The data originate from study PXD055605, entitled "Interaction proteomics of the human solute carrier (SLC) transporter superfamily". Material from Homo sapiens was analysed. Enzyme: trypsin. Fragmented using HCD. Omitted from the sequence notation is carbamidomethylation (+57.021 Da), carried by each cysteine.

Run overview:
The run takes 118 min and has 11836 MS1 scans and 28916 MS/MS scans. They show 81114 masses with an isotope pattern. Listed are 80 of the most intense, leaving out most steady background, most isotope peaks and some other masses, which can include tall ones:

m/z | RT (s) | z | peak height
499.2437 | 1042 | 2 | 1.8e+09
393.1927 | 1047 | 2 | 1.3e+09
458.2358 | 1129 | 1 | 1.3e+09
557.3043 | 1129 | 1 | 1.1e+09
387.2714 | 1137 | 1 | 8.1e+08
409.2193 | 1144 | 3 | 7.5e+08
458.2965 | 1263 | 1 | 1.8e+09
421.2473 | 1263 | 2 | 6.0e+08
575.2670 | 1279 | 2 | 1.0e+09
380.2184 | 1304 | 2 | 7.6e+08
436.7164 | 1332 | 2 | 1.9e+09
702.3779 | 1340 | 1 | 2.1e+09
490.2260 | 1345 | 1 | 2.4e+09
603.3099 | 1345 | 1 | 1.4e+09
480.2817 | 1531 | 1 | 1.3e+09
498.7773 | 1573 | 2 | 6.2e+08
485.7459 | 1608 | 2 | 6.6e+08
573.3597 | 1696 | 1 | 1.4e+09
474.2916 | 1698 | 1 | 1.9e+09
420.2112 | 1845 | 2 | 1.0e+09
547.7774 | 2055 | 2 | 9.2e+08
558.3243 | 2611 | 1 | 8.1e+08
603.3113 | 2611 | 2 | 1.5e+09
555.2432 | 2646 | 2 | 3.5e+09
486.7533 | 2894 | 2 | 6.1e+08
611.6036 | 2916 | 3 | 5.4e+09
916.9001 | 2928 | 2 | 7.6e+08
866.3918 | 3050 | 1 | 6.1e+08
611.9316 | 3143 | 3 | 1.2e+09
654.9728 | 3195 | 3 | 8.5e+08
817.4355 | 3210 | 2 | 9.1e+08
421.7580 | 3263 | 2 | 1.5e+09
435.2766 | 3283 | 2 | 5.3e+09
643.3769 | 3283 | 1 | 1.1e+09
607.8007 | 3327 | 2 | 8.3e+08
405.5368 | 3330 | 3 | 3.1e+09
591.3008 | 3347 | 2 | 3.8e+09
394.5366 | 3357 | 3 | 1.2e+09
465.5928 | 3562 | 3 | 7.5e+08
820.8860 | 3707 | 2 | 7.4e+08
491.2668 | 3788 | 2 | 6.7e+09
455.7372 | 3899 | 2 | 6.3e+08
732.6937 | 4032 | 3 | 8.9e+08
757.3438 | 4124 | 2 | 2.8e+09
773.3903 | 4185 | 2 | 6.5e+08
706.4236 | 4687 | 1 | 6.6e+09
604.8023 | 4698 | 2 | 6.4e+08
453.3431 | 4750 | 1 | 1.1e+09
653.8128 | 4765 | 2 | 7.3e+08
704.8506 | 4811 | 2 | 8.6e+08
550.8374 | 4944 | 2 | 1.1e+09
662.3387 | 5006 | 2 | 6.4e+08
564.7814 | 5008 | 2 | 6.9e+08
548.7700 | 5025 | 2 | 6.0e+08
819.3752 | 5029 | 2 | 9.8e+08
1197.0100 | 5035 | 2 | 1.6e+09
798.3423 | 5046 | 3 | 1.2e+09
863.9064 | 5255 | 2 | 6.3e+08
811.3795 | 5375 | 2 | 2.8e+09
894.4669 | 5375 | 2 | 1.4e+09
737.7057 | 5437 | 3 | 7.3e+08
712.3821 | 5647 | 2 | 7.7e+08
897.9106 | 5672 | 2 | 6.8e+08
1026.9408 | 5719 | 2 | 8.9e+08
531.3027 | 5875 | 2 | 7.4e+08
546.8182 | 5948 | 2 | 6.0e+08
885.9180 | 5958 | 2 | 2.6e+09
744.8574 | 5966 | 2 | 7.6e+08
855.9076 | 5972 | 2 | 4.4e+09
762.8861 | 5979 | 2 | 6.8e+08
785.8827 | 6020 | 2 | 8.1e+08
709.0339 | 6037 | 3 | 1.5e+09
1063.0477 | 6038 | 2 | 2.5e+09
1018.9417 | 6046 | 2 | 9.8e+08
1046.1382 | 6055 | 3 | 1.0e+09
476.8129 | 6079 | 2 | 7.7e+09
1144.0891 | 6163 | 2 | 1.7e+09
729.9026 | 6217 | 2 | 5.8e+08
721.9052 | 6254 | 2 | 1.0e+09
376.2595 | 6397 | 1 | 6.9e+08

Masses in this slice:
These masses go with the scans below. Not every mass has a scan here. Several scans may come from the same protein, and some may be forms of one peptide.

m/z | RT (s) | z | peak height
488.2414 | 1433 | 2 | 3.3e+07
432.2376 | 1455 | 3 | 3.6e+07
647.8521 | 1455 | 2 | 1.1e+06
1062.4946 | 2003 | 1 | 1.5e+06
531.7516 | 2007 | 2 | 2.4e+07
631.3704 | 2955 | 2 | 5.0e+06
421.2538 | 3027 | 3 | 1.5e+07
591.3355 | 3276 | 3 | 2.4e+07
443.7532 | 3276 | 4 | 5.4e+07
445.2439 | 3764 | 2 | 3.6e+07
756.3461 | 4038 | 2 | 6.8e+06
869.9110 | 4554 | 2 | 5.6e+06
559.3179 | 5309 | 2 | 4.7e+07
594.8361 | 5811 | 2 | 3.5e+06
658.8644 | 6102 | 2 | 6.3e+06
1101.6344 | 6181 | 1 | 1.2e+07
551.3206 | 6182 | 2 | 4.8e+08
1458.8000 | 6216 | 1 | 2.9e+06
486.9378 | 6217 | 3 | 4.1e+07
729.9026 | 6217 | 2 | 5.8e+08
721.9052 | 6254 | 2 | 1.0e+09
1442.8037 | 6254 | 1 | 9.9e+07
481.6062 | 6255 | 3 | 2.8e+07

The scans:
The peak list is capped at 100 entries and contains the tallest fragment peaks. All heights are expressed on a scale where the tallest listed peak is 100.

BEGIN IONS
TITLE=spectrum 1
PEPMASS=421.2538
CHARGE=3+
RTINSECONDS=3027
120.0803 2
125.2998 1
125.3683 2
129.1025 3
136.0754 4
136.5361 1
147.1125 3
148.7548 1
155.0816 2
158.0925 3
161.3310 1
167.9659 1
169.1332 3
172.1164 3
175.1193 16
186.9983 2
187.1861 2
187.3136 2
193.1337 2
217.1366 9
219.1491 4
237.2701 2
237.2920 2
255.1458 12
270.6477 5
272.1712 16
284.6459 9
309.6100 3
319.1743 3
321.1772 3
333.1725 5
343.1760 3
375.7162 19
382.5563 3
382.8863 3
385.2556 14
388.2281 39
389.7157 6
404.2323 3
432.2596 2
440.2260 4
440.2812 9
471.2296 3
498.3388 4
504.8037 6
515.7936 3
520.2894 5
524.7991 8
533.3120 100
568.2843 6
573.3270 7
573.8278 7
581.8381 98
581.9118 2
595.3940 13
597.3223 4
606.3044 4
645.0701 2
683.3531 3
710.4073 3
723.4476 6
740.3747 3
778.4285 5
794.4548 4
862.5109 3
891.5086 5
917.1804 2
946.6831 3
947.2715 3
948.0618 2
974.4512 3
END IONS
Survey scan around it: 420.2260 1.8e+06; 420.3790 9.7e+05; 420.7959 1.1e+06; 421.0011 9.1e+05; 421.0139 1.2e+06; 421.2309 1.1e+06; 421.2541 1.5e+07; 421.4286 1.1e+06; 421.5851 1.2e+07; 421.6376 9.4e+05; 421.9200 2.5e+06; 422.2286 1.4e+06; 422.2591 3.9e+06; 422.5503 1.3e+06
Peak assignments:
y1 +R 175.12
y2 +P 272.17
y3 +L 385.26
y3^2 193.13
y4 +L 498.34
y5 +P 595.39
y6 +Q 723.45
y7^2 +R 440.28
y8^2 +E 504.80
y9^2 +G 533.31
y10^2 +P 581.84
y10^3 388.23
y1-NH3 158.09
y2-NH3 255.15
y9-NH3^2 524.80
y10-NH3^2 573.33
a2 169.13
internal-PG 155.08
internal-PGER 440.23
internal-GERQ 471.23
internal-PGERQ 568.28
y10-NH3^2+i 573.83
Top hit: VPGERQPLLPR
How sure: 90%
Also possible: none

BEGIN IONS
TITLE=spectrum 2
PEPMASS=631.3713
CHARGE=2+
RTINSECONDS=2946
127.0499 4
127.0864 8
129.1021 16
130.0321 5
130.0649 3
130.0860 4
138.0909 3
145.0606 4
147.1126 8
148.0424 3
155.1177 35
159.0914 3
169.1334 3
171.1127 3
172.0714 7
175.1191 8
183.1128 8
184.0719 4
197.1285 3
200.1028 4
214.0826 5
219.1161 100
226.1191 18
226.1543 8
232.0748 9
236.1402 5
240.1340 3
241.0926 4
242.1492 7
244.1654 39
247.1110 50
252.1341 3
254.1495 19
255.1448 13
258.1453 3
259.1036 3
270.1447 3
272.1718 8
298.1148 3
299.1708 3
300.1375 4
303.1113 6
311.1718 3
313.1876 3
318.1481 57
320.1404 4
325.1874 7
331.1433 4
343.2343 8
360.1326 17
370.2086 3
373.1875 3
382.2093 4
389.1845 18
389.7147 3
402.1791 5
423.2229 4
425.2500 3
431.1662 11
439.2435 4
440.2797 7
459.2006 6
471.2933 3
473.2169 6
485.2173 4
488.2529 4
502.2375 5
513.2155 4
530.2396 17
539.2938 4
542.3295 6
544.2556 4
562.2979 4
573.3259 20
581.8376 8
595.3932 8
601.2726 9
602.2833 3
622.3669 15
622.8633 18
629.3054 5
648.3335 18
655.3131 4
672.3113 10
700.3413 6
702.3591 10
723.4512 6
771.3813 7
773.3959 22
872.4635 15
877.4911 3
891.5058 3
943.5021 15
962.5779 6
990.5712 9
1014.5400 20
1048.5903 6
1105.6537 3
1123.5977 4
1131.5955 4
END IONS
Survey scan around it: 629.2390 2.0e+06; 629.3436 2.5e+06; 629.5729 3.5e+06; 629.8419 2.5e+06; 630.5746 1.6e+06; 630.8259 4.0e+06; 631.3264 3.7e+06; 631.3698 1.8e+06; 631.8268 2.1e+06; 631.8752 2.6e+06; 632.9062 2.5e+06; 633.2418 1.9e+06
Same neutral mass as scan 1, at another charge. Recurring here: scan 1's y1, y2, y5, y6, y7^2 and y10^2.
Peak assignments:
y1 +R 175.12
y2 +P 272.17
y5 +PLL 595.39
y6 +Q 723.45
y7^2 +R 440.28
y10^2 +PGE 581.84
b2 +VP 197.13
b3 +G 254.15
b5 +ER 539.29
b8 +QPL 877.49
b8^2 439.24
b9 +L 990.57
y2-NH3 255.14
y9-NH3 1048.59
y10-NH3^2 573.33
b3-H2O 236.14
a2 169.13
a3 226.15
a9 962.58
parent-H2O^2 622.37
parent-NH3^2 622.86
Top hit: VPGERQPLLPR
How sure: 99%
Also possible: none
Looks chimeric with: M(ox)VAAVACAQVPK (2+), giving y1 147.11, y2 244.17, b2 247.11, b3 318.15, y3 343.23, b4 389.18, y4 471.29, b5 488.25, y5 542.33, y6 702.36, y7 773.40, y8 872.46, y9 943.50, y10 1014.54

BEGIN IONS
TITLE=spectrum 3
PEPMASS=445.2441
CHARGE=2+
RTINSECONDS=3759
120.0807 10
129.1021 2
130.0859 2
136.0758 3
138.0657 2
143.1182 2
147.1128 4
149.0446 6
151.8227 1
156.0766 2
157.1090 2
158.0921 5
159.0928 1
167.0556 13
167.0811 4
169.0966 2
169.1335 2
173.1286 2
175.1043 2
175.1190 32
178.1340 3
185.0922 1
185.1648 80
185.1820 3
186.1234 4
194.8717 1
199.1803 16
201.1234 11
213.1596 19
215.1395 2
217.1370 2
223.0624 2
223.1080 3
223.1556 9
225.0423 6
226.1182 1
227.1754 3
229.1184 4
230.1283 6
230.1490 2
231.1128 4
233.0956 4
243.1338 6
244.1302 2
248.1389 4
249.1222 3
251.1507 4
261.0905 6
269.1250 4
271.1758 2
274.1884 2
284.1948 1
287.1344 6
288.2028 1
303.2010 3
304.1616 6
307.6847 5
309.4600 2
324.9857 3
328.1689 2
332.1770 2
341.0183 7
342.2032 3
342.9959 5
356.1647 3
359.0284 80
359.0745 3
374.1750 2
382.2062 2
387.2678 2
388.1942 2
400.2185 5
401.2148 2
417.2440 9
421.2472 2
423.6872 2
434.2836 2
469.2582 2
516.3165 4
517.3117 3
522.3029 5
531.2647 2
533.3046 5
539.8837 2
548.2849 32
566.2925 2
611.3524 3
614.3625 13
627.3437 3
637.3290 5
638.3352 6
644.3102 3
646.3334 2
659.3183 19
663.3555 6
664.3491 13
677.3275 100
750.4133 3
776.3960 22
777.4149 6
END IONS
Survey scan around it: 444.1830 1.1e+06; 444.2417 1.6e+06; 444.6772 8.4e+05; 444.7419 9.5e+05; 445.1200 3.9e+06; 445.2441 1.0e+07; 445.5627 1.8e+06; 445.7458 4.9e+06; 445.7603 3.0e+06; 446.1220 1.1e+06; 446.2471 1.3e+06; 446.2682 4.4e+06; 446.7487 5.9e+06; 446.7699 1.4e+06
Peak assignments:
y1 +R 175.12
y2 +E 304.16
y3 +L 417.24
y4 +M 548.28
y5 +E 677.33
y6 +V 776.40
b2 +LV 213.16
b3 +E 342.20
y1-H2O 157.11
y1-NH3 158.09
y2-NH3 287.13
y3-NH3 400.22
y5-H2O 659.32
a2 185.16
internal-VE-CO 201.12
internal-LE-CO 215.14
internal-VE 229.12
internal-EM-CO 233.10
internal-LE 243.13
internal-EM 261.09
internal-EML-H2O 356.16
internal-EML 374.18
Top hit: LVEMLER
How sure: 99%
Also possible: none

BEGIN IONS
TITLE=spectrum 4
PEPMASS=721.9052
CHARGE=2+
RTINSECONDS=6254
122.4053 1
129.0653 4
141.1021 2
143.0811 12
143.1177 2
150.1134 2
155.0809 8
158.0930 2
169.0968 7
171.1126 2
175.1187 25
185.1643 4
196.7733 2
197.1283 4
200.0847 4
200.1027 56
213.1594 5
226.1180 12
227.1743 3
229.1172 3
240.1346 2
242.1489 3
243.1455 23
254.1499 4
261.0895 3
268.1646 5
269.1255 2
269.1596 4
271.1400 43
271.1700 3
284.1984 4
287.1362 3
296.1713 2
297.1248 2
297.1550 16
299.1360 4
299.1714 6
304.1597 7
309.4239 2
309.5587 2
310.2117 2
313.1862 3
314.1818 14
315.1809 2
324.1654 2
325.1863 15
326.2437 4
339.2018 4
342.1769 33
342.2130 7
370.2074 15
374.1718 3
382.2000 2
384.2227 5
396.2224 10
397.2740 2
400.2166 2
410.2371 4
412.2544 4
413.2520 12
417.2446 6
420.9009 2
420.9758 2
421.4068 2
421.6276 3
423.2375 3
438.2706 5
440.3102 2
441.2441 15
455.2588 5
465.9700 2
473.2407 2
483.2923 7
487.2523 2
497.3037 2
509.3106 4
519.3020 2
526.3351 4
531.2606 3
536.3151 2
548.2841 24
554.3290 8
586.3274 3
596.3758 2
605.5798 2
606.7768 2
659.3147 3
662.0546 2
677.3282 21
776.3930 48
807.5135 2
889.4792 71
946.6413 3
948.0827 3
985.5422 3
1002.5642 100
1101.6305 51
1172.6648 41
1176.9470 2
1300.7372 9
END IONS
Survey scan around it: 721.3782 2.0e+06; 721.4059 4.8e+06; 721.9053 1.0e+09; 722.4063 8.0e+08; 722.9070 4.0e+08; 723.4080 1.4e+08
Relative to scan 3, this peptide measures about 553.32 Da heavier. Recurring here: that scan's y1, y2, y3, y4, y5 and y6.
Peak assignments:
y1 +R 175.12
y2 +E 304.16
y3 +L 417.24
y4 +M 548.28
y5 +E 677.33
y6 +V 776.39
y7 +L 889.48
y8 +L 1002.56
y9 +V 1101.63
y10 +A 1172.66
y12 +GA 1300.74
b2 +AA 143.08
b3 +G 200.10
b4 +A 271.14
b5 +A 342.18
b6 +V 441.24
b7 +L 554.33
y1-NH3 158.09
y2-NH3 287.14
y3-NH3 400.22
y4-NH3 531.26
y5-H2O 659.31
y8-NH3 985.54
b5-H2O 324.17
b6-H2O 423.24
b7-H2O 536.32
a4 243.15
a5 314.18
a6 413.25
a7 526.34
internal-AG 129.07
internal-AV-CO 143.12
internal-AV 171.11
internal-VL-CO 185.16
internal-VL 213.16
internal-LL 227.17
internal-VE 229.12
internal-AAV 242.15
internal-EM 261.09
internal-AVL 284.20
internal-GAAV 299.17
internal-VLL 326.24
internal-EML 374.17
internal-LVEM 473.24
Top hit: AAGAAVLLVEMLER
How sure: 99%
Also possible: none

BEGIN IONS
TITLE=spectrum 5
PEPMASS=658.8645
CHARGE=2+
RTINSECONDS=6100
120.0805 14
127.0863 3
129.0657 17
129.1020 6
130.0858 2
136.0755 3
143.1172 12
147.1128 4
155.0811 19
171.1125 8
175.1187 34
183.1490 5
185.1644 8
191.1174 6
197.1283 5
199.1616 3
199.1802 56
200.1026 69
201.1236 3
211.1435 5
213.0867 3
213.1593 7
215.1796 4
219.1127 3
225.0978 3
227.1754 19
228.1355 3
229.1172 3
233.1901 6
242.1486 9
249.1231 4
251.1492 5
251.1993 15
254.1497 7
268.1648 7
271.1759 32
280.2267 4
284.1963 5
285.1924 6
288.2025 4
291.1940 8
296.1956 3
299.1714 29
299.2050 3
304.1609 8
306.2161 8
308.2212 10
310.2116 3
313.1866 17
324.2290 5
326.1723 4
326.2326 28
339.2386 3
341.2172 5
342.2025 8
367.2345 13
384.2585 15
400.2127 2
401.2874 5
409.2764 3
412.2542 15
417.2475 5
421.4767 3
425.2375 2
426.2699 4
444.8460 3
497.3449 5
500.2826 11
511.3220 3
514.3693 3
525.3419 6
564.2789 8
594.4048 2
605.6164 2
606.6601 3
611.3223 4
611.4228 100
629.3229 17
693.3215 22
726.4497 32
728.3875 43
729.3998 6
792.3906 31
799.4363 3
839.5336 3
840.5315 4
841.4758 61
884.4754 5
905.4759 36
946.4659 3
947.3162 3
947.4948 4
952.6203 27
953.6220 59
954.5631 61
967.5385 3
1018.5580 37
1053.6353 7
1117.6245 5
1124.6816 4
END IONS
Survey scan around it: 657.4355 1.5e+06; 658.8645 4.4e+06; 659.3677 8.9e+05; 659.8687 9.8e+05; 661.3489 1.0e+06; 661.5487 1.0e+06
Compared with scan 4, this peptide measures about 126.08 Da lighter. Shared peaks include scan 4's y1, y2 and y3.
Peak assignments:
y1 +R 175.12
y2 +E 304.16
y3 +L 417.25
y4 +M(ox) 564.28
y5 +E 693.32
y6 +V 792.39
y7 +L 905.48
y8 +L 1018.56
y9 +V 1117.62
b2 +GA 129.07
b3 +A 200.10
b4 +V 299.17
b5 +L 412.25
b6 +L 525.34
y4-CH4SO 500.28
y5-CH4SO 629.32
y6-CH4SO 728.39
y7-CH4SO 841.48
y8-CH4SO 954.56
y9-CH4SO 1053.64
a4 271.18
a5 384.26
a6 497.34
internal-AAV 242.15
internal-AVL 284.20
internal-LVE 342.20
Top hit: GAAVLLVEM(ox)LER
How sure: 99%
Also possible: none

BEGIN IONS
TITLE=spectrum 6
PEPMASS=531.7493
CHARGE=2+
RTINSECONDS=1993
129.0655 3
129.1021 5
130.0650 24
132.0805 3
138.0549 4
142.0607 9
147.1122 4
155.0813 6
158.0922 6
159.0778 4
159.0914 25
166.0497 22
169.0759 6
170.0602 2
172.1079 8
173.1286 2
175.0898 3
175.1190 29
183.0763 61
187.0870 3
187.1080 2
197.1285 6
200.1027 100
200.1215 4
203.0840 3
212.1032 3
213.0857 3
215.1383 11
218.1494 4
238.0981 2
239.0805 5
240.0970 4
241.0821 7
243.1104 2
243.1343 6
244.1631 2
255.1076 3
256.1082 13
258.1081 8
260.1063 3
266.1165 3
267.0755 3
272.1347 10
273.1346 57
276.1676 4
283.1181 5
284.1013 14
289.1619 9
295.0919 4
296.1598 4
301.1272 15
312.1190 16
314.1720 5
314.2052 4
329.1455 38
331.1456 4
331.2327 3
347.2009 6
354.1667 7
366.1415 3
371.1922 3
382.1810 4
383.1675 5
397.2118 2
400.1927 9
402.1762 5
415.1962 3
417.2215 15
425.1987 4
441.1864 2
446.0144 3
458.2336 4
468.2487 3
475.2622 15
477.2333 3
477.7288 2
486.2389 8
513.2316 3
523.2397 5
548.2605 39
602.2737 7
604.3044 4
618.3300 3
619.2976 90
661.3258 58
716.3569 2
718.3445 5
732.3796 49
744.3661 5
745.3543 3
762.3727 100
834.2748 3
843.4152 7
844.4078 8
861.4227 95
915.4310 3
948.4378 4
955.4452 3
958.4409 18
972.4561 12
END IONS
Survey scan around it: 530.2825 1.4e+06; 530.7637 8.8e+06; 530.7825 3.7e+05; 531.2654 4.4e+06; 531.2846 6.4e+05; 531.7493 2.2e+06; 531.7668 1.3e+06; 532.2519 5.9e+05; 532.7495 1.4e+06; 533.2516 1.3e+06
Peak assignments:
y1 +R 175.12
y2 +T 276.17
y3 +A 347.20
y4 +Q 475.26
y5 +E 604.30
y6 +G 661.33
y7 +T 762.37
b2 +NW 301.13
b3 +T 402.18
y1-NH3 158.09
y4-NH3 458.23
y7-H2O 744.37
y7-NH3 745.35
b2-H2O 283.12
b2-NH3 284.10
b4-H2O 441.19
a2 273.13
parent-NH3^2 523.24
internal-EQA 329.15
immonium W 159.09
Top hit: NWTGEQATR
How sure: 99%
Also possible: none

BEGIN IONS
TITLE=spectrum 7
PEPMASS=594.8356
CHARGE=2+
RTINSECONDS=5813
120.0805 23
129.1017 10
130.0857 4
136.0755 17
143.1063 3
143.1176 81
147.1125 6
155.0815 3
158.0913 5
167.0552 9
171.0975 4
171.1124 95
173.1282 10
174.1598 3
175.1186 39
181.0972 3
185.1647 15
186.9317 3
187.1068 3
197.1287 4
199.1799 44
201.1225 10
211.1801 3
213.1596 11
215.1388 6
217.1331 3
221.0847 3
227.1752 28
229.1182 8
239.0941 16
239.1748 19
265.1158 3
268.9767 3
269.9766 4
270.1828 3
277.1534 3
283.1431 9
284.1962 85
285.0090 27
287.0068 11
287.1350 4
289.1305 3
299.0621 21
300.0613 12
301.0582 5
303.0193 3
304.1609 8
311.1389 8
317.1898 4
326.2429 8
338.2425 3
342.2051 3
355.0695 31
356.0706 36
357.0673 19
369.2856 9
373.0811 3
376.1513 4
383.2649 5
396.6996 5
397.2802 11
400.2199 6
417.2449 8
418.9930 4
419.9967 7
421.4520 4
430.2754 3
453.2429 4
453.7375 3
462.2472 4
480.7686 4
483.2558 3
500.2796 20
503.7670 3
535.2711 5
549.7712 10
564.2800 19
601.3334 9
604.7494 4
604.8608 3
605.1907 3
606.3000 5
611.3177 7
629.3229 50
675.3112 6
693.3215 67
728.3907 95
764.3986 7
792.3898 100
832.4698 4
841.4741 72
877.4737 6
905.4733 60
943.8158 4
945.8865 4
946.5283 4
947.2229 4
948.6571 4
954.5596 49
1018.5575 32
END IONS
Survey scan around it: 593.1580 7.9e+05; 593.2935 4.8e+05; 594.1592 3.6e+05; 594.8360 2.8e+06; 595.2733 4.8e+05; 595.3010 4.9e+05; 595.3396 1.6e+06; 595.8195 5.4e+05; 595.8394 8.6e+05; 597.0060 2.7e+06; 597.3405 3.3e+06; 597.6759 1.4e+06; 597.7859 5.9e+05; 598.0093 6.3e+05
Against scan 5, this peptide measures about 128.06 Da lighter. The peaks in common include that scan's y1, y2, y3, y4, y5, y6, y7 and y8. Moved by the same mass: that scan's b4 to 171.11 (b2 here), b5 to 284.20 (b3 here), b6 to 397.28 (b4 here).
Peak assignments:
y1 +R 175.12
y2 +E 304.16
y3 +L 417.24
y4 +M(ox) 564.28
y5 +E 693.32
y6 +V 792.39
y6^2 396.70
y7 +L 905.47
y7^2 453.24
y8 +L 1018.56
b2 +AV 171.11
b3 +L 284.20
b4 +L 397.28
y1-NH3 158.09
y2-NH3 287.14
y3-NH3 400.22
y4-CH4SO 500.28
y5-CH4SO 629.32
y5-H2O 675.31
y6-CH4SO 728.39
y7-CH4SO 841.47
y8-CH4SO 954.56
a2 143.12
a4 369.29
internal-VL-CO 185.16
internal-LL-CO 199.18
internal-VE-CO 201.12
internal-VL 213.16
internal-LL 227.18
internal-VE 229.12
internal-VLL 326.24
internal-VEM(ox) 376.15
Top hit: AVLLVEM(ox)LER
How sure: 99%
Also possible: none

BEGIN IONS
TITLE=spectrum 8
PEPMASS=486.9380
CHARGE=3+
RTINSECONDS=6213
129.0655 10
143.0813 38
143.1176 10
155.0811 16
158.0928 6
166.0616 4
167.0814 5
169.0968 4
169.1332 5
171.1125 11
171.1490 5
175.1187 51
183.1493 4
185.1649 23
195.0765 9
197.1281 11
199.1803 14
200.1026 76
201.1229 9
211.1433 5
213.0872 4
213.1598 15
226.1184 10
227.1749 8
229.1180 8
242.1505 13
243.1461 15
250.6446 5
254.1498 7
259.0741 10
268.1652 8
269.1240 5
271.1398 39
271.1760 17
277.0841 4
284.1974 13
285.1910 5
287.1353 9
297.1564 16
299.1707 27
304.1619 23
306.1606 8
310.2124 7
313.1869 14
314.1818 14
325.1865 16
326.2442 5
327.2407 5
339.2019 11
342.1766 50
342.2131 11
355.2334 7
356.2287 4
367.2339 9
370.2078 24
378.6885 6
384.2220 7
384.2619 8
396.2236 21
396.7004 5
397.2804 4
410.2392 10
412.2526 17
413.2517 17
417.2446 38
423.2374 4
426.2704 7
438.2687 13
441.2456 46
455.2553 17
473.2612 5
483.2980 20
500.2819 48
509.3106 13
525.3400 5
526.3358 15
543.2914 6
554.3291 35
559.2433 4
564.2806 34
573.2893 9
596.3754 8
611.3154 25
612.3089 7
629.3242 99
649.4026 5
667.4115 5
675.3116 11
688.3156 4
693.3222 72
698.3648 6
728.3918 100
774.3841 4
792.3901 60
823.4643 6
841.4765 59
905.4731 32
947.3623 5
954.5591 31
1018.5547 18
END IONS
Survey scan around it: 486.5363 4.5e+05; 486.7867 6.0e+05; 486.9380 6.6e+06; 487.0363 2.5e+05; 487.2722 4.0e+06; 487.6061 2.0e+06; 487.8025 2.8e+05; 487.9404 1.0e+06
Compared with scan 4, this peptide measures about 16.00 Da heavier. Recurring here: that scan's b3, b4, b5, b6, b7, y1, y2 and y3. Shifted by that mass: scan 4's y4 to 564.28, y5 to 693.32, y6 to 792.39, y7 to 905.47, y8 to 1018.55.
Peak assignments:
y1 +R 175.12
y2 +E 304.16
y3 +L 417.24
y4 +M(ox) 564.28
y5 +E 693.32
y6 +V 792.39
y6^2 396.70
y7 +L 905.47
y8 +L 1018.55
b2 +AA 143.08
b3 +G 200.10
b4 +A 271.14
b5 +A 342.18
b6 +V 441.25
b7 +L 554.33
b8 +L 667.41
y1-NH3 158.09
y2-NH3 287.14
y4-CH4SO 500.28
y5-CH4SO 629.32
y5-H2O 675.31
y6-CH4SO 728.39
y6-H2O 774.38
y7-CH4SO 841.48
y8-CH4SO 954.56
b6-H2O 423.24
b8-H2O 649.40
a4 243.15
a5 314.18
a6 413.25
a7 526.34
internal-AAV 242.15
internal-AVL 284.20
internal-GAAV 299.17
internal-VLL 326.24
internal-AAVL 355.23
internal-AVLL 397.28
Top hit: AAGAAVLLVEM(ox)LER
How sure: 99%
Also possible: none

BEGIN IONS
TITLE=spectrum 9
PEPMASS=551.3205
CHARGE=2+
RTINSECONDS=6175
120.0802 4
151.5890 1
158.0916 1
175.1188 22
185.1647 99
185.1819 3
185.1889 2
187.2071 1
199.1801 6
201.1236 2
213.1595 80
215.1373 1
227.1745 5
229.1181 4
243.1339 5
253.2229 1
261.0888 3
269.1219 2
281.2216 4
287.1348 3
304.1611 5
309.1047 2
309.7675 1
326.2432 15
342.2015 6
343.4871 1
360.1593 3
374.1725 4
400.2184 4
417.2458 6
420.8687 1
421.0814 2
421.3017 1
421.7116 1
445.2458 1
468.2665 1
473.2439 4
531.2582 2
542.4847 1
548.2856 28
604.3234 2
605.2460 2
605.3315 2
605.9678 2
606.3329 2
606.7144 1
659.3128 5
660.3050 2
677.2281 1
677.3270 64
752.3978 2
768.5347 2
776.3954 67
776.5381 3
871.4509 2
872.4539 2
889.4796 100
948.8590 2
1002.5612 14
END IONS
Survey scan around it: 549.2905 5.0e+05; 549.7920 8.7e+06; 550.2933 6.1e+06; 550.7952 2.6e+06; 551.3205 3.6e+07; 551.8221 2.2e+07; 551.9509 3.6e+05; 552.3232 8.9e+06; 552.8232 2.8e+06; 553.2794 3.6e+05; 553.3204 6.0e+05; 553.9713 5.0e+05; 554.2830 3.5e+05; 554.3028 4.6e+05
Relative to scan 3, the neutral mass is about 212.15 Da heavier. Shared peaks include scan 3's y1, y2, y3, y4, y5 and y6.
Peak assignments:
y1 +R 175.12
y2 +E 304.16
y3 +L 417.25
y4 +M 548.29
y5 +E 677.33
y6 +V 776.40
y7 +L 889.48
y7^2 445.25
y8 +L 1002.56
b2 +VL 213.16
b3 +L 326.24
y1-NH3 158.09
y2-NH3 287.13
y3-NH3 400.22
y4-NH3 531.26
y5-H2O 659.31
y5-NH3 660.31
y7-NH3 872.45
a2 185.16
internal-LL-CO 199.18
internal-VE-CO 201.12
internal-LE-CO 215.14
internal-LL 227.17
internal-VE 229.12
internal-LE 243.13
internal-EM 261.09
internal-LVE 342.20
internal-VEM 360.16
internal-EML 374.17
internal-LVEM 473.24
Top hit: VLLVEMLER
How sure: 99%
Also possible: none

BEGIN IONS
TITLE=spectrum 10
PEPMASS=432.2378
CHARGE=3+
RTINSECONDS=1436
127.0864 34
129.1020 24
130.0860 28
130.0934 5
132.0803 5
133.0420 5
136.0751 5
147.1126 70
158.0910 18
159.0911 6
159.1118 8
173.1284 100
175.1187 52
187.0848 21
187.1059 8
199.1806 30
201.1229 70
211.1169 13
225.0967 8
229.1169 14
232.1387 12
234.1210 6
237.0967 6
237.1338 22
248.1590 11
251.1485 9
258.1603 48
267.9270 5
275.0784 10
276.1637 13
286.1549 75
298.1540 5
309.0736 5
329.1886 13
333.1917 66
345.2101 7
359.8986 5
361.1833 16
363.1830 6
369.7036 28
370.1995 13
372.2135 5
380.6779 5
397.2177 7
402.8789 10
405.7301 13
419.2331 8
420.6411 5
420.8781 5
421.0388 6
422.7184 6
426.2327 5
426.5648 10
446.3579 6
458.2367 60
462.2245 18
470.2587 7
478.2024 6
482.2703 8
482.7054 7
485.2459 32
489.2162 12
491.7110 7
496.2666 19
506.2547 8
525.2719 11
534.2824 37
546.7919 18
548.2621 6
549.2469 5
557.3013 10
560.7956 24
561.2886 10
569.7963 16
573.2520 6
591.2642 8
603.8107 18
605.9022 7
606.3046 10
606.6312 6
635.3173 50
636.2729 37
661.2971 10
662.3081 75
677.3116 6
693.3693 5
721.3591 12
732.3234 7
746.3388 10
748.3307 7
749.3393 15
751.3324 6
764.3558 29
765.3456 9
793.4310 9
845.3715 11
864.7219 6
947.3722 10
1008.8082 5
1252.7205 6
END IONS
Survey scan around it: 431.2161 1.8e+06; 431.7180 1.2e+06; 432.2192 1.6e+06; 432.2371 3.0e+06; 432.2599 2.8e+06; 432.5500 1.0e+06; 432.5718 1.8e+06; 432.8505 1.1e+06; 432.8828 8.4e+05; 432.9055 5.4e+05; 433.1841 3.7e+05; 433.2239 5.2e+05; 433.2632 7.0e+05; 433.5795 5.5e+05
Peak assignments:
y1 +R 175.12
y3 +GE 361.18
y4 +P 458.24
y5 +V 557.30
y7^2 +PR 405.73
y9^2 +EQ 534.28
b4 485.25
b6^2 +PR 369.70
b7^2 +V 419.23
b9^2 +PG 496.27
b10^2 +E 560.80
y1-NH3 158.09
y2-H2O 286.15
y7-NH3 793.43
y7-NH3^2 397.22
y9-H2O^2 525.27
y10-NH3^2 603.81
b2-NH3 211.12
b4-H2O^2 234.12
a3 329.19
parent-H2O^3 426.23
parent-NH3^3 426.56
Top hit: AREQPRVPGER
How sure: 99%
Also possible: none

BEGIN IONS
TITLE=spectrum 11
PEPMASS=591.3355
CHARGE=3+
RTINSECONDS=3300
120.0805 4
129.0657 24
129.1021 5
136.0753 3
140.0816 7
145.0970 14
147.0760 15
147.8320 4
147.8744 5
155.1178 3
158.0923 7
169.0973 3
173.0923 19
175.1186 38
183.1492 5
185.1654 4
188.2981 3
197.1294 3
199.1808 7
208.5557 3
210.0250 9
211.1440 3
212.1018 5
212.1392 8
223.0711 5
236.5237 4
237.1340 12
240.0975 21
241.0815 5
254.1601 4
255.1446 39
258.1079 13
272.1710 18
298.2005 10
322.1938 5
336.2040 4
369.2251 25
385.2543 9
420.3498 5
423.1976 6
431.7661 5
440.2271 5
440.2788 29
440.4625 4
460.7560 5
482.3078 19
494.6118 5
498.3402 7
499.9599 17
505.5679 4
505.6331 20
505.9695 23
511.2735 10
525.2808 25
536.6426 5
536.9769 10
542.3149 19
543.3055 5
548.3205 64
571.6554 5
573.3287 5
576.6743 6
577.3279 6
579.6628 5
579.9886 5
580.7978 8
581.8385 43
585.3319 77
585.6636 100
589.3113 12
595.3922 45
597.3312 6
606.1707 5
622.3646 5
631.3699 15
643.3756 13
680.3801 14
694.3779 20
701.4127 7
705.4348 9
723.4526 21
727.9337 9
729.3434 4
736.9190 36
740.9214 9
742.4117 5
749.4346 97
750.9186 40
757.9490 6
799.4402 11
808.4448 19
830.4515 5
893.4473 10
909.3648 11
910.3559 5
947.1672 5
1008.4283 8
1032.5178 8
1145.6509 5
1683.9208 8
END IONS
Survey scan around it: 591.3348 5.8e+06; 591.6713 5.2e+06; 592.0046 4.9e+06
Relative to scan 1, this peptide measures about 510.25 Da heavier. Shared peaks include scan 1's y1, y2, y3, y4, y5, y6, y7^2 and y10^2.
Peak assignments:
y1 +R 175.12
y2 +P 272.17
y3 +L 385.25
y4 +L 498.34
y5 +P 595.39
y5^2 298.20
y6 +Q 723.45
y7^2 +R 440.28
y10^2 +PGE 581.84
y11^2 +V 631.37
y13^2 +PR 757.95
y13^3 505.63
y14^3 +Q 548.32
b2 +EQ 258.11
b8 893.45
b9^2 +R 525.28
b10^2 +Q 589.31
b12^2 +PL 694.38
b13^2 +L 750.92
b14^2 +P 799.44
y1-NH3 158.09
y2-H2O 254.16
y2-NH3 255.14
y7-NH3^2 431.77
y10-NH3 1145.65
y10-NH3^2 573.33
y11-H2O^2 622.36
y13-NH3^2 749.43
b2-H2O 240.10
b2-NH3 241.08
b9-NH3 1032.52
b10-NH3^2 580.80
b13-NH3^2 742.41
parent-H2O^3 585.33
parent-NH3^3 585.66
internal-PL-CO 183.15
internal-VP 197.13
internal-PL 211.14
internal-PGER 440.23
y13^3+i 505.97
Top hit: EQPRVPGERQPLLPR
How sure: 99%
Also possible: none

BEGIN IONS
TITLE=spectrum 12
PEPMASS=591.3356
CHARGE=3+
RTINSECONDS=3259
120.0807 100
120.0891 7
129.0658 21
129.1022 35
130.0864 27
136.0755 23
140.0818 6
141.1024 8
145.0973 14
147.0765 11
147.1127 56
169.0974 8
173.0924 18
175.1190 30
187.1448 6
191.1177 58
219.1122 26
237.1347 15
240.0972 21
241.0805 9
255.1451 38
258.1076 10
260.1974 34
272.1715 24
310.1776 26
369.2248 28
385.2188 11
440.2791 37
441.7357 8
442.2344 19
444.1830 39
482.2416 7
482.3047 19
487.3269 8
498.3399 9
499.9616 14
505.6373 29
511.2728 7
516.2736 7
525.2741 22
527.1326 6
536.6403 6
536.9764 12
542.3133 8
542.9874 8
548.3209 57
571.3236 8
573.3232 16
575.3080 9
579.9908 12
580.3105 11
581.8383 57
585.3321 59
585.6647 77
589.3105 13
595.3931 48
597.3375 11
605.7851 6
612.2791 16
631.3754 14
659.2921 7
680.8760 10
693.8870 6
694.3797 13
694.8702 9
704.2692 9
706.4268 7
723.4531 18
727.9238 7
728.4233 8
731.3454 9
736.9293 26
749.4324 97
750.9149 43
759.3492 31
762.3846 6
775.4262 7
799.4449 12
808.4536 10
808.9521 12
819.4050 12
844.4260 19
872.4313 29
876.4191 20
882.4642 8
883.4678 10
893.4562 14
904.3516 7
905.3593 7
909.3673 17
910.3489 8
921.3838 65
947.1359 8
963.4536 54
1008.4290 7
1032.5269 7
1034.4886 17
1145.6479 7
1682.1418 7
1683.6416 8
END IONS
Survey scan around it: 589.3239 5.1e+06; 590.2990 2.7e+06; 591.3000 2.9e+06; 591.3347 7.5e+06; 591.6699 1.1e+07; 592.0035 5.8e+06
The same precursor as scan 11. The peaks in common include scan 11's y4, y5, y6, y7^2, y10^2, y11^2, y13^3 and y14^3.
Peak assignments:
y1 +R 175.12
y2 +P 272.17
y4 +LL 498.34
y5 +P 595.39
y6 +Q 723.45
y7^2 +R 440.28
y10^2 +PGE 581.84
y11^2 +V 631.38
y13^3 +PR 505.64
y14^3 +Q 548.32
b2 +EQ 258.11
b8 893.46
b9^2 +R 525.27
b10^2 +Q 589.31
b12^2 +PL 694.38
b13^2 +L 750.91
b14^2 +P 799.44
y2-NH3 255.15
y6-NH3 706.43
y10-NH3 1145.65
y10-NH3^2 573.32
y13-NH3^2 749.43
b2-H2O 240.10
b2-NH3 241.08
b8-NH3 876.42
b9-NH3 1032.53
b9-H2O^2 516.27
b10-H2O^2 580.31
parent-H2O^3 585.33
parent-NH3^3 585.66
Top hit: EQPRVPGERQPLLPR
How sure: 99%
Also possible: none
Looks chimeric with: FASGGCDNLIK (2+), giving y1 147.11, b2 219.11, y2 260.20, y4 487.33, y6 762.38, y7 819.41, y9 963.45, y10 1034.49

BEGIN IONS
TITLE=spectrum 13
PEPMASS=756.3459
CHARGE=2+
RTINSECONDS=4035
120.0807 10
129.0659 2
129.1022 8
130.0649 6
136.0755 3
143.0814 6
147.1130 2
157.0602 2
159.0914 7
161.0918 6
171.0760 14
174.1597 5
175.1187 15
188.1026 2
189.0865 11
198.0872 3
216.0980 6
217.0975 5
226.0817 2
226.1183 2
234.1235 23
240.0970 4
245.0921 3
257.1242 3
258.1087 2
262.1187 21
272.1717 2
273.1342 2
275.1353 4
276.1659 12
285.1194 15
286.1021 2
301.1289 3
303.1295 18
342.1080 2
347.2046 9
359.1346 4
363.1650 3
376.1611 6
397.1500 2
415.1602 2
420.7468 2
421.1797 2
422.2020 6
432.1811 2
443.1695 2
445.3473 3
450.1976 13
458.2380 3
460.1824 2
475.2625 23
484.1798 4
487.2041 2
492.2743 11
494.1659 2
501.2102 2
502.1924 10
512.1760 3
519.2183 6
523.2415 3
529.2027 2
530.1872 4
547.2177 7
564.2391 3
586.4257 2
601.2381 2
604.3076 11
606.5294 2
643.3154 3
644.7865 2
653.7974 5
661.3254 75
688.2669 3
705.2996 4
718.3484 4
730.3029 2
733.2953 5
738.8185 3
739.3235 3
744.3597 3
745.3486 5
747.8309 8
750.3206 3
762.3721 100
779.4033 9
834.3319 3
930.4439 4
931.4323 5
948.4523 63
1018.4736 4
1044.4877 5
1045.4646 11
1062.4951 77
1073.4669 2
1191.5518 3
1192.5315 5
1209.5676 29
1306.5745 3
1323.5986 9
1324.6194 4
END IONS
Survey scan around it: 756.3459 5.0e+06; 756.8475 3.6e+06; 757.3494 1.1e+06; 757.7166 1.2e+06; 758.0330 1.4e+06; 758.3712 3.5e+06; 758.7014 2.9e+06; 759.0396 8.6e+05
Compared with scan 6, this peptide measures about 449.19 Da heavier. Recurring here: that scan's y1, y2, y3, y4, y5, y6 and y7. Shifted by that mass: that scan's b2 to 750.32 (b6 here).
Peak assignments:
y1 +R 175.12
y2 +T 276.17
y3 +A 347.20
y4 +Q 475.26
y5 +E 604.31
y6 +G 661.33
y7 +T 762.37
y8 +W 948.45
y9 +N 1062.50
y10 +F 1209.57
y11 +N 1323.60
b2 +ST 189.09
b3 +N 303.13
b4 +F 450.20
b5 +N 564.24
b6 +W 750.32
y4-NH3 458.24
y6-H2O 643.32
y7-H2O 744.36
y7-NH3 745.35
y8-H2O 930.44
y8-NH3 931.43
y9-H2O 1044.49
y9-NH3 1045.46
y9-NH3^2 523.24
y10-H2O 1191.55
y10-NH3 1192.53
y11-NH3 1306.57
y11-NH3^2 653.80
b2-H2O 171.08
b3-H2O 285.12
b3-NH3 286.10
b5-NH3 547.22
b6-NH3 733.30
a2 161.09
a3 275.14
a4 422.20
parent-NH3^2 747.83
internal-TN-CO 188.10
internal-TN-H2O 198.09
internal-TN 216.10
internal-NF-CO 234.12
internal-EQ-H2O 240.10
internal-EQ 258.11
internal-NF 262.12
internal-NW-CO 273.13
internal-NW 301.13
internal-TNF 363.17
internal-NFN 376.16
immonium F 120.08
immonium W 159.09
Top hit: STNFNWTGEQATR
How sure: 99%
Also possible: none

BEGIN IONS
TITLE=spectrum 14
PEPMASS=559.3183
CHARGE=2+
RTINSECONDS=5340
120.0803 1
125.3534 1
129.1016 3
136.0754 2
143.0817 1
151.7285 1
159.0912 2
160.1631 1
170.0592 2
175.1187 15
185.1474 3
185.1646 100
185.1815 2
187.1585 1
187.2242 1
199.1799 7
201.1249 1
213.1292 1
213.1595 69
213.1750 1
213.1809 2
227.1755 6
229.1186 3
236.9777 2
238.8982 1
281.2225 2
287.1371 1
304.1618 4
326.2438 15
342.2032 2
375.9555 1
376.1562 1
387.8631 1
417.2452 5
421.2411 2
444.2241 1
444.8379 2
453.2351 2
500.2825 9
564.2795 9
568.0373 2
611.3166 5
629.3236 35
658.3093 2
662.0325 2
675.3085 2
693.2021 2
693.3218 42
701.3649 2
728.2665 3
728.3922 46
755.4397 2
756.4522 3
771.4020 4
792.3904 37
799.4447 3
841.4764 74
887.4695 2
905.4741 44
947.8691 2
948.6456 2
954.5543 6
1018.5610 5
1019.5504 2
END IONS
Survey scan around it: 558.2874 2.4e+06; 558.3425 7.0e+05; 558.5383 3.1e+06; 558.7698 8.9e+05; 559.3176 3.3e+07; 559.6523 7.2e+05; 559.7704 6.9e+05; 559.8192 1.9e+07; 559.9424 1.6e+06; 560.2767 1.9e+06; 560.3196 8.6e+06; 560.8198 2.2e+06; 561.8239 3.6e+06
Compared with scan 9, this peptide measures about 16.00 Da heavier. Shared peaks include that scan's b2, b3, y1, y2 and y3. Moved by the same mass: scan 9's y4 to 564.28, y5 to 693.32, y6 to 792.39, y7 to 905.47, y8 to 1018.56.
Peak assignments:
y1 +R 175.12
y2 +E 304.16
y3 +L 417.25
y4 +M(ox) 564.28
y5 +E 693.32
y6 +V 792.39
y7 +L 905.47
y8 +L 1018.56
b2 +VL 213.16
b3 +L 326.24
y2-NH3 287.14
y4-CH4SO 500.28
y5-CH4SO 629.32
y5-H2O 675.31
y6-CH4SO 728.39
y7-CH4SO 841.48
y7-H2O 887.47
y8-CH4SO 954.55
a2 185.16
internal-LL-CO 199.18
internal-VE-CO 201.12
internal-LL 227.18
internal-VE 229.12
internal-LVE 342.20
internal-VEM(ox) 376.16
Top hit: VLLVEM(ox)LER
How sure: 99%
Also possible: none

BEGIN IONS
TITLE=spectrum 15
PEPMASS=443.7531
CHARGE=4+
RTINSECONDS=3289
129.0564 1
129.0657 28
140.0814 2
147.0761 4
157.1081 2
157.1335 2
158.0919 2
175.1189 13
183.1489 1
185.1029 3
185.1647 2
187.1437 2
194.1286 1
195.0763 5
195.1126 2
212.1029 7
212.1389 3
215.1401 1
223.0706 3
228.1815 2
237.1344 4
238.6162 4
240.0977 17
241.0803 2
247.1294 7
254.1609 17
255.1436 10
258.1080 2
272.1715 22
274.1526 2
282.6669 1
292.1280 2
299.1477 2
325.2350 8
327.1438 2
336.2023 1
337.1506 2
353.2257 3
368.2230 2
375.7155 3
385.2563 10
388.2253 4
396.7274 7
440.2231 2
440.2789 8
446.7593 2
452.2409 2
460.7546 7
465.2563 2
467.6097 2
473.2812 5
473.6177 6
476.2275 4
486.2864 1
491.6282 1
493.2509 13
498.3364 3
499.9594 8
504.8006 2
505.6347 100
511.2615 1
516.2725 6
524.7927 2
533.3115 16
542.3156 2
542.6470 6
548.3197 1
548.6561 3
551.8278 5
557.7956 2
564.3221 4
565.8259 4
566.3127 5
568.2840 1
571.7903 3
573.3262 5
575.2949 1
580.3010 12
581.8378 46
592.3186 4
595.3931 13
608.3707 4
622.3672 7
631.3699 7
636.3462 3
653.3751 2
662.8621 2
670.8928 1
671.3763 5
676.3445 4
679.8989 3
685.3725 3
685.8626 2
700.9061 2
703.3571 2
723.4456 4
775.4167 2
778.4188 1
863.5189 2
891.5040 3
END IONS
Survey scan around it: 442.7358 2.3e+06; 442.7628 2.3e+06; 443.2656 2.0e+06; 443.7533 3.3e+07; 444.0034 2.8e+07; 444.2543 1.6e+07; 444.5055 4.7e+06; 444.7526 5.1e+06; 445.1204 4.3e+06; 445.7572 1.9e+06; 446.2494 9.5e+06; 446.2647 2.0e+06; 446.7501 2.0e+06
Same neutral mass as scan 11, at another charge and at about the same time. Shared peaks include scan 11's y4, y5, y6, y7^2, y10^2, y11^2, y13^3 and y14^3.
Peak assignments:
y1 +R 175.12
y2 +P 272.17
y3 +L 385.26
y4 +L 498.34
y5 +P 595.39
y6 +Q 723.45
y7^2 +R 440.28
y8^2 +E 504.80
y9^2 +G 533.31
y10^2 +P 581.84
y10^3 388.23
y11^2 +V 631.37
y12^3 +R 473.28
y13^3 +P 505.63
y14^3 +Q 548.32
b2 +EQ 258.11
b4 +PR 511.26
y1-H2O 157.11
y1-NH3 158.09
y2-H2O 254.16
y2-NH3 255.14
y9-NH3^2 524.79
y10-NH3^2 573.33
y11-H2O^2 622.37
y12-NH3^2 700.91
b2-H2O 240.10
b2-NH3 241.08
b3-H2O 337.15
b4-H2O 493.25
b4-H2O^2 247.13
b5-H2O 592.32
b9-H2O^2 516.27
b10-H2O^2 580.30
b12-H2O^2 685.37
b12-NH3^2 685.86
internal-PGER 440.22
internal-PGERQ 568.28
internal-PRVPGE 636.35
y12^3+i 473.62
y14^3+i 548.66
Top hit: EQPRVPGERQPLLPR
How sure: 99%
Also possible: none

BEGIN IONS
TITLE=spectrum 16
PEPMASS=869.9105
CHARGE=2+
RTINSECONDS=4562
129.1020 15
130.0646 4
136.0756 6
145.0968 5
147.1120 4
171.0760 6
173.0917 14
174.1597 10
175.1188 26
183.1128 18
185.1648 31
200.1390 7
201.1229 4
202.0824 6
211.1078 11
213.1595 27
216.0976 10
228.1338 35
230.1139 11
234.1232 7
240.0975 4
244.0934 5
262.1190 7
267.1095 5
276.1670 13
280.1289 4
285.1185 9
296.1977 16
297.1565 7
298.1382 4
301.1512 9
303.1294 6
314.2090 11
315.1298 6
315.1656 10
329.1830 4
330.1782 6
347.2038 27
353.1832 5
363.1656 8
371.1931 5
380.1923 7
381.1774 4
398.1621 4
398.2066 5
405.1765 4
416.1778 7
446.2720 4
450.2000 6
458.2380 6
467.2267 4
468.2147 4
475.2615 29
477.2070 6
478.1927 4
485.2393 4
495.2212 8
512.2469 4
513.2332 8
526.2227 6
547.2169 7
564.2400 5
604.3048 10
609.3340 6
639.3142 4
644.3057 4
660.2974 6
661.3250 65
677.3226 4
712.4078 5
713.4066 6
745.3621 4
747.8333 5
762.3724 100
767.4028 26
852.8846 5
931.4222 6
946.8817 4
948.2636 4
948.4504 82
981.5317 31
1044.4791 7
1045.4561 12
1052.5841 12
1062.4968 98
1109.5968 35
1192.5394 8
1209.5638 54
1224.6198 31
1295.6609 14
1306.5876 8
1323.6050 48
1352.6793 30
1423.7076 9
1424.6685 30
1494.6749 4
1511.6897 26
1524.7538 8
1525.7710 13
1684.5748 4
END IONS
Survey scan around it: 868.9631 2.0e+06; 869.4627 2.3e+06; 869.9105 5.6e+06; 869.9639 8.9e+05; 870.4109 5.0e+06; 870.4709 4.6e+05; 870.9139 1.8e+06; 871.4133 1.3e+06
Against scan 13, this peptide measures about 227.13 Da heavier. Shared peaks include that scan's y4, y5, y6, y7, y8, y9, y10 and y11. Shifted by that mass: that scan's b4 to 677.32 (b6 here).
Peak assignments:
y1 +R 175.12
y2 +T 276.17
y3 +A 347.20
y4 +Q 475.26
y5 +E 604.30
y6 +G 661.33
y7 +T 762.37
y8 +W 948.45
y9 +N 1062.50
y10 +F 1209.56
y11 +N 1323.61
y13 +ST 1511.69
b2 +LN 228.13
b3 +S 315.17
b6 +TNF 677.32
y3-NH3 330.18
y4-NH3 458.24
y8-NH3 931.42
y9-H2O 1044.48
y10-NH3 1192.54
y11-NH3 1306.59
y13-NH3^2 747.83
b2-NH3 211.11
b3-H2O 297.16
b3-NH3 298.14
b4-H2O 398.21
b5-H2O 512.25
b5-NH3 513.23
b6-NH3 660.30
a2 200.14
internal-AT-CO 145.10
internal-AT 173.09
internal-NS 202.08
internal-TN 216.10
internal-NF-CO 234.12
internal-NF 262.12
internal-NST-H2O 285.12
internal-QAT 301.15
internal-NST 303.13
internal-GEQ 315.13
internal-TNF 363.17
internal-TGEQ 416.18
internal-STNF 450.20
internal-TNFN 477.21
Top hit: LNSTNFNWTGEQATR
How sure: 99%
Also possible: none

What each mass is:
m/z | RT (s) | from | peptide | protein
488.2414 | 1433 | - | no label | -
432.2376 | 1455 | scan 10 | AREQPRVPGER | SLC15A3
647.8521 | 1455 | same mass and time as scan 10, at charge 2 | AREQPRVPGER | SLC15A3
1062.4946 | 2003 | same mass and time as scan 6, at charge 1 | NWTGEQATR | SLC15A3
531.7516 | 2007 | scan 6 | NWTGEQATR | SLC15A3
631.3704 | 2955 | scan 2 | VPGERQPLLPR | SLC15A3
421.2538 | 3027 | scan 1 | VPGERQPLLPR | SLC15A3
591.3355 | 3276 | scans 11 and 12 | EQPRVPGERQPLLPR | SLC15A3
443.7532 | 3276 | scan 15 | EQPRVPGERQPLLPR | SLC15A3
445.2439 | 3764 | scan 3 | LVEMLER | SLC15A3
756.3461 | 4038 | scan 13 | STNFNWTGEQATR | SLC15A3
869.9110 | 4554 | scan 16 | LNSTNFNWTGEQATR | SLC15A3
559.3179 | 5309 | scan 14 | VLLVEM(ox)LER | SLC15A3
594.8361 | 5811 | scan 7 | AVLLVEM(ox)LER | SLC15A3
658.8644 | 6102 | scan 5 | GAAVLLVEM(ox)LER | SLC15A3
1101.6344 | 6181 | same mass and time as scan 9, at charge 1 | VLLVEMLER | SLC15A3
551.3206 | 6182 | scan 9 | VLLVEMLER | SLC15A3
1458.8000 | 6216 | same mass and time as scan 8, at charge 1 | AAGAAVLLVEM(ox)LER | SLC15A3
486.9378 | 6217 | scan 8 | AAGAAVLLVEM(ox)LER | SLC15A3
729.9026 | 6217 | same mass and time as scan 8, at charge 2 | AAGAAVLLVEM(ox)LER | SLC15A3
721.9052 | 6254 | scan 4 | AAGAAVLLVEMLER | SLC15A3
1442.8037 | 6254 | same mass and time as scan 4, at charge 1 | AAGAAVLLVEMLER | SLC15A3
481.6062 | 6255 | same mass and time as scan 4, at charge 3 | AAGAAVLLVEMLER | SLC15A3

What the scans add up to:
- Scans 1, 2, 3, 4, 5, 6, 7, 8, 9, 10, 11, 12, 13, 14, 15 and 16: 11 peptides of Solute carrier family 15 member 3 (SLC15A3, Q8IY34). These scans cover residues 6-22, 33-46 and 60-74 of its 581 residues.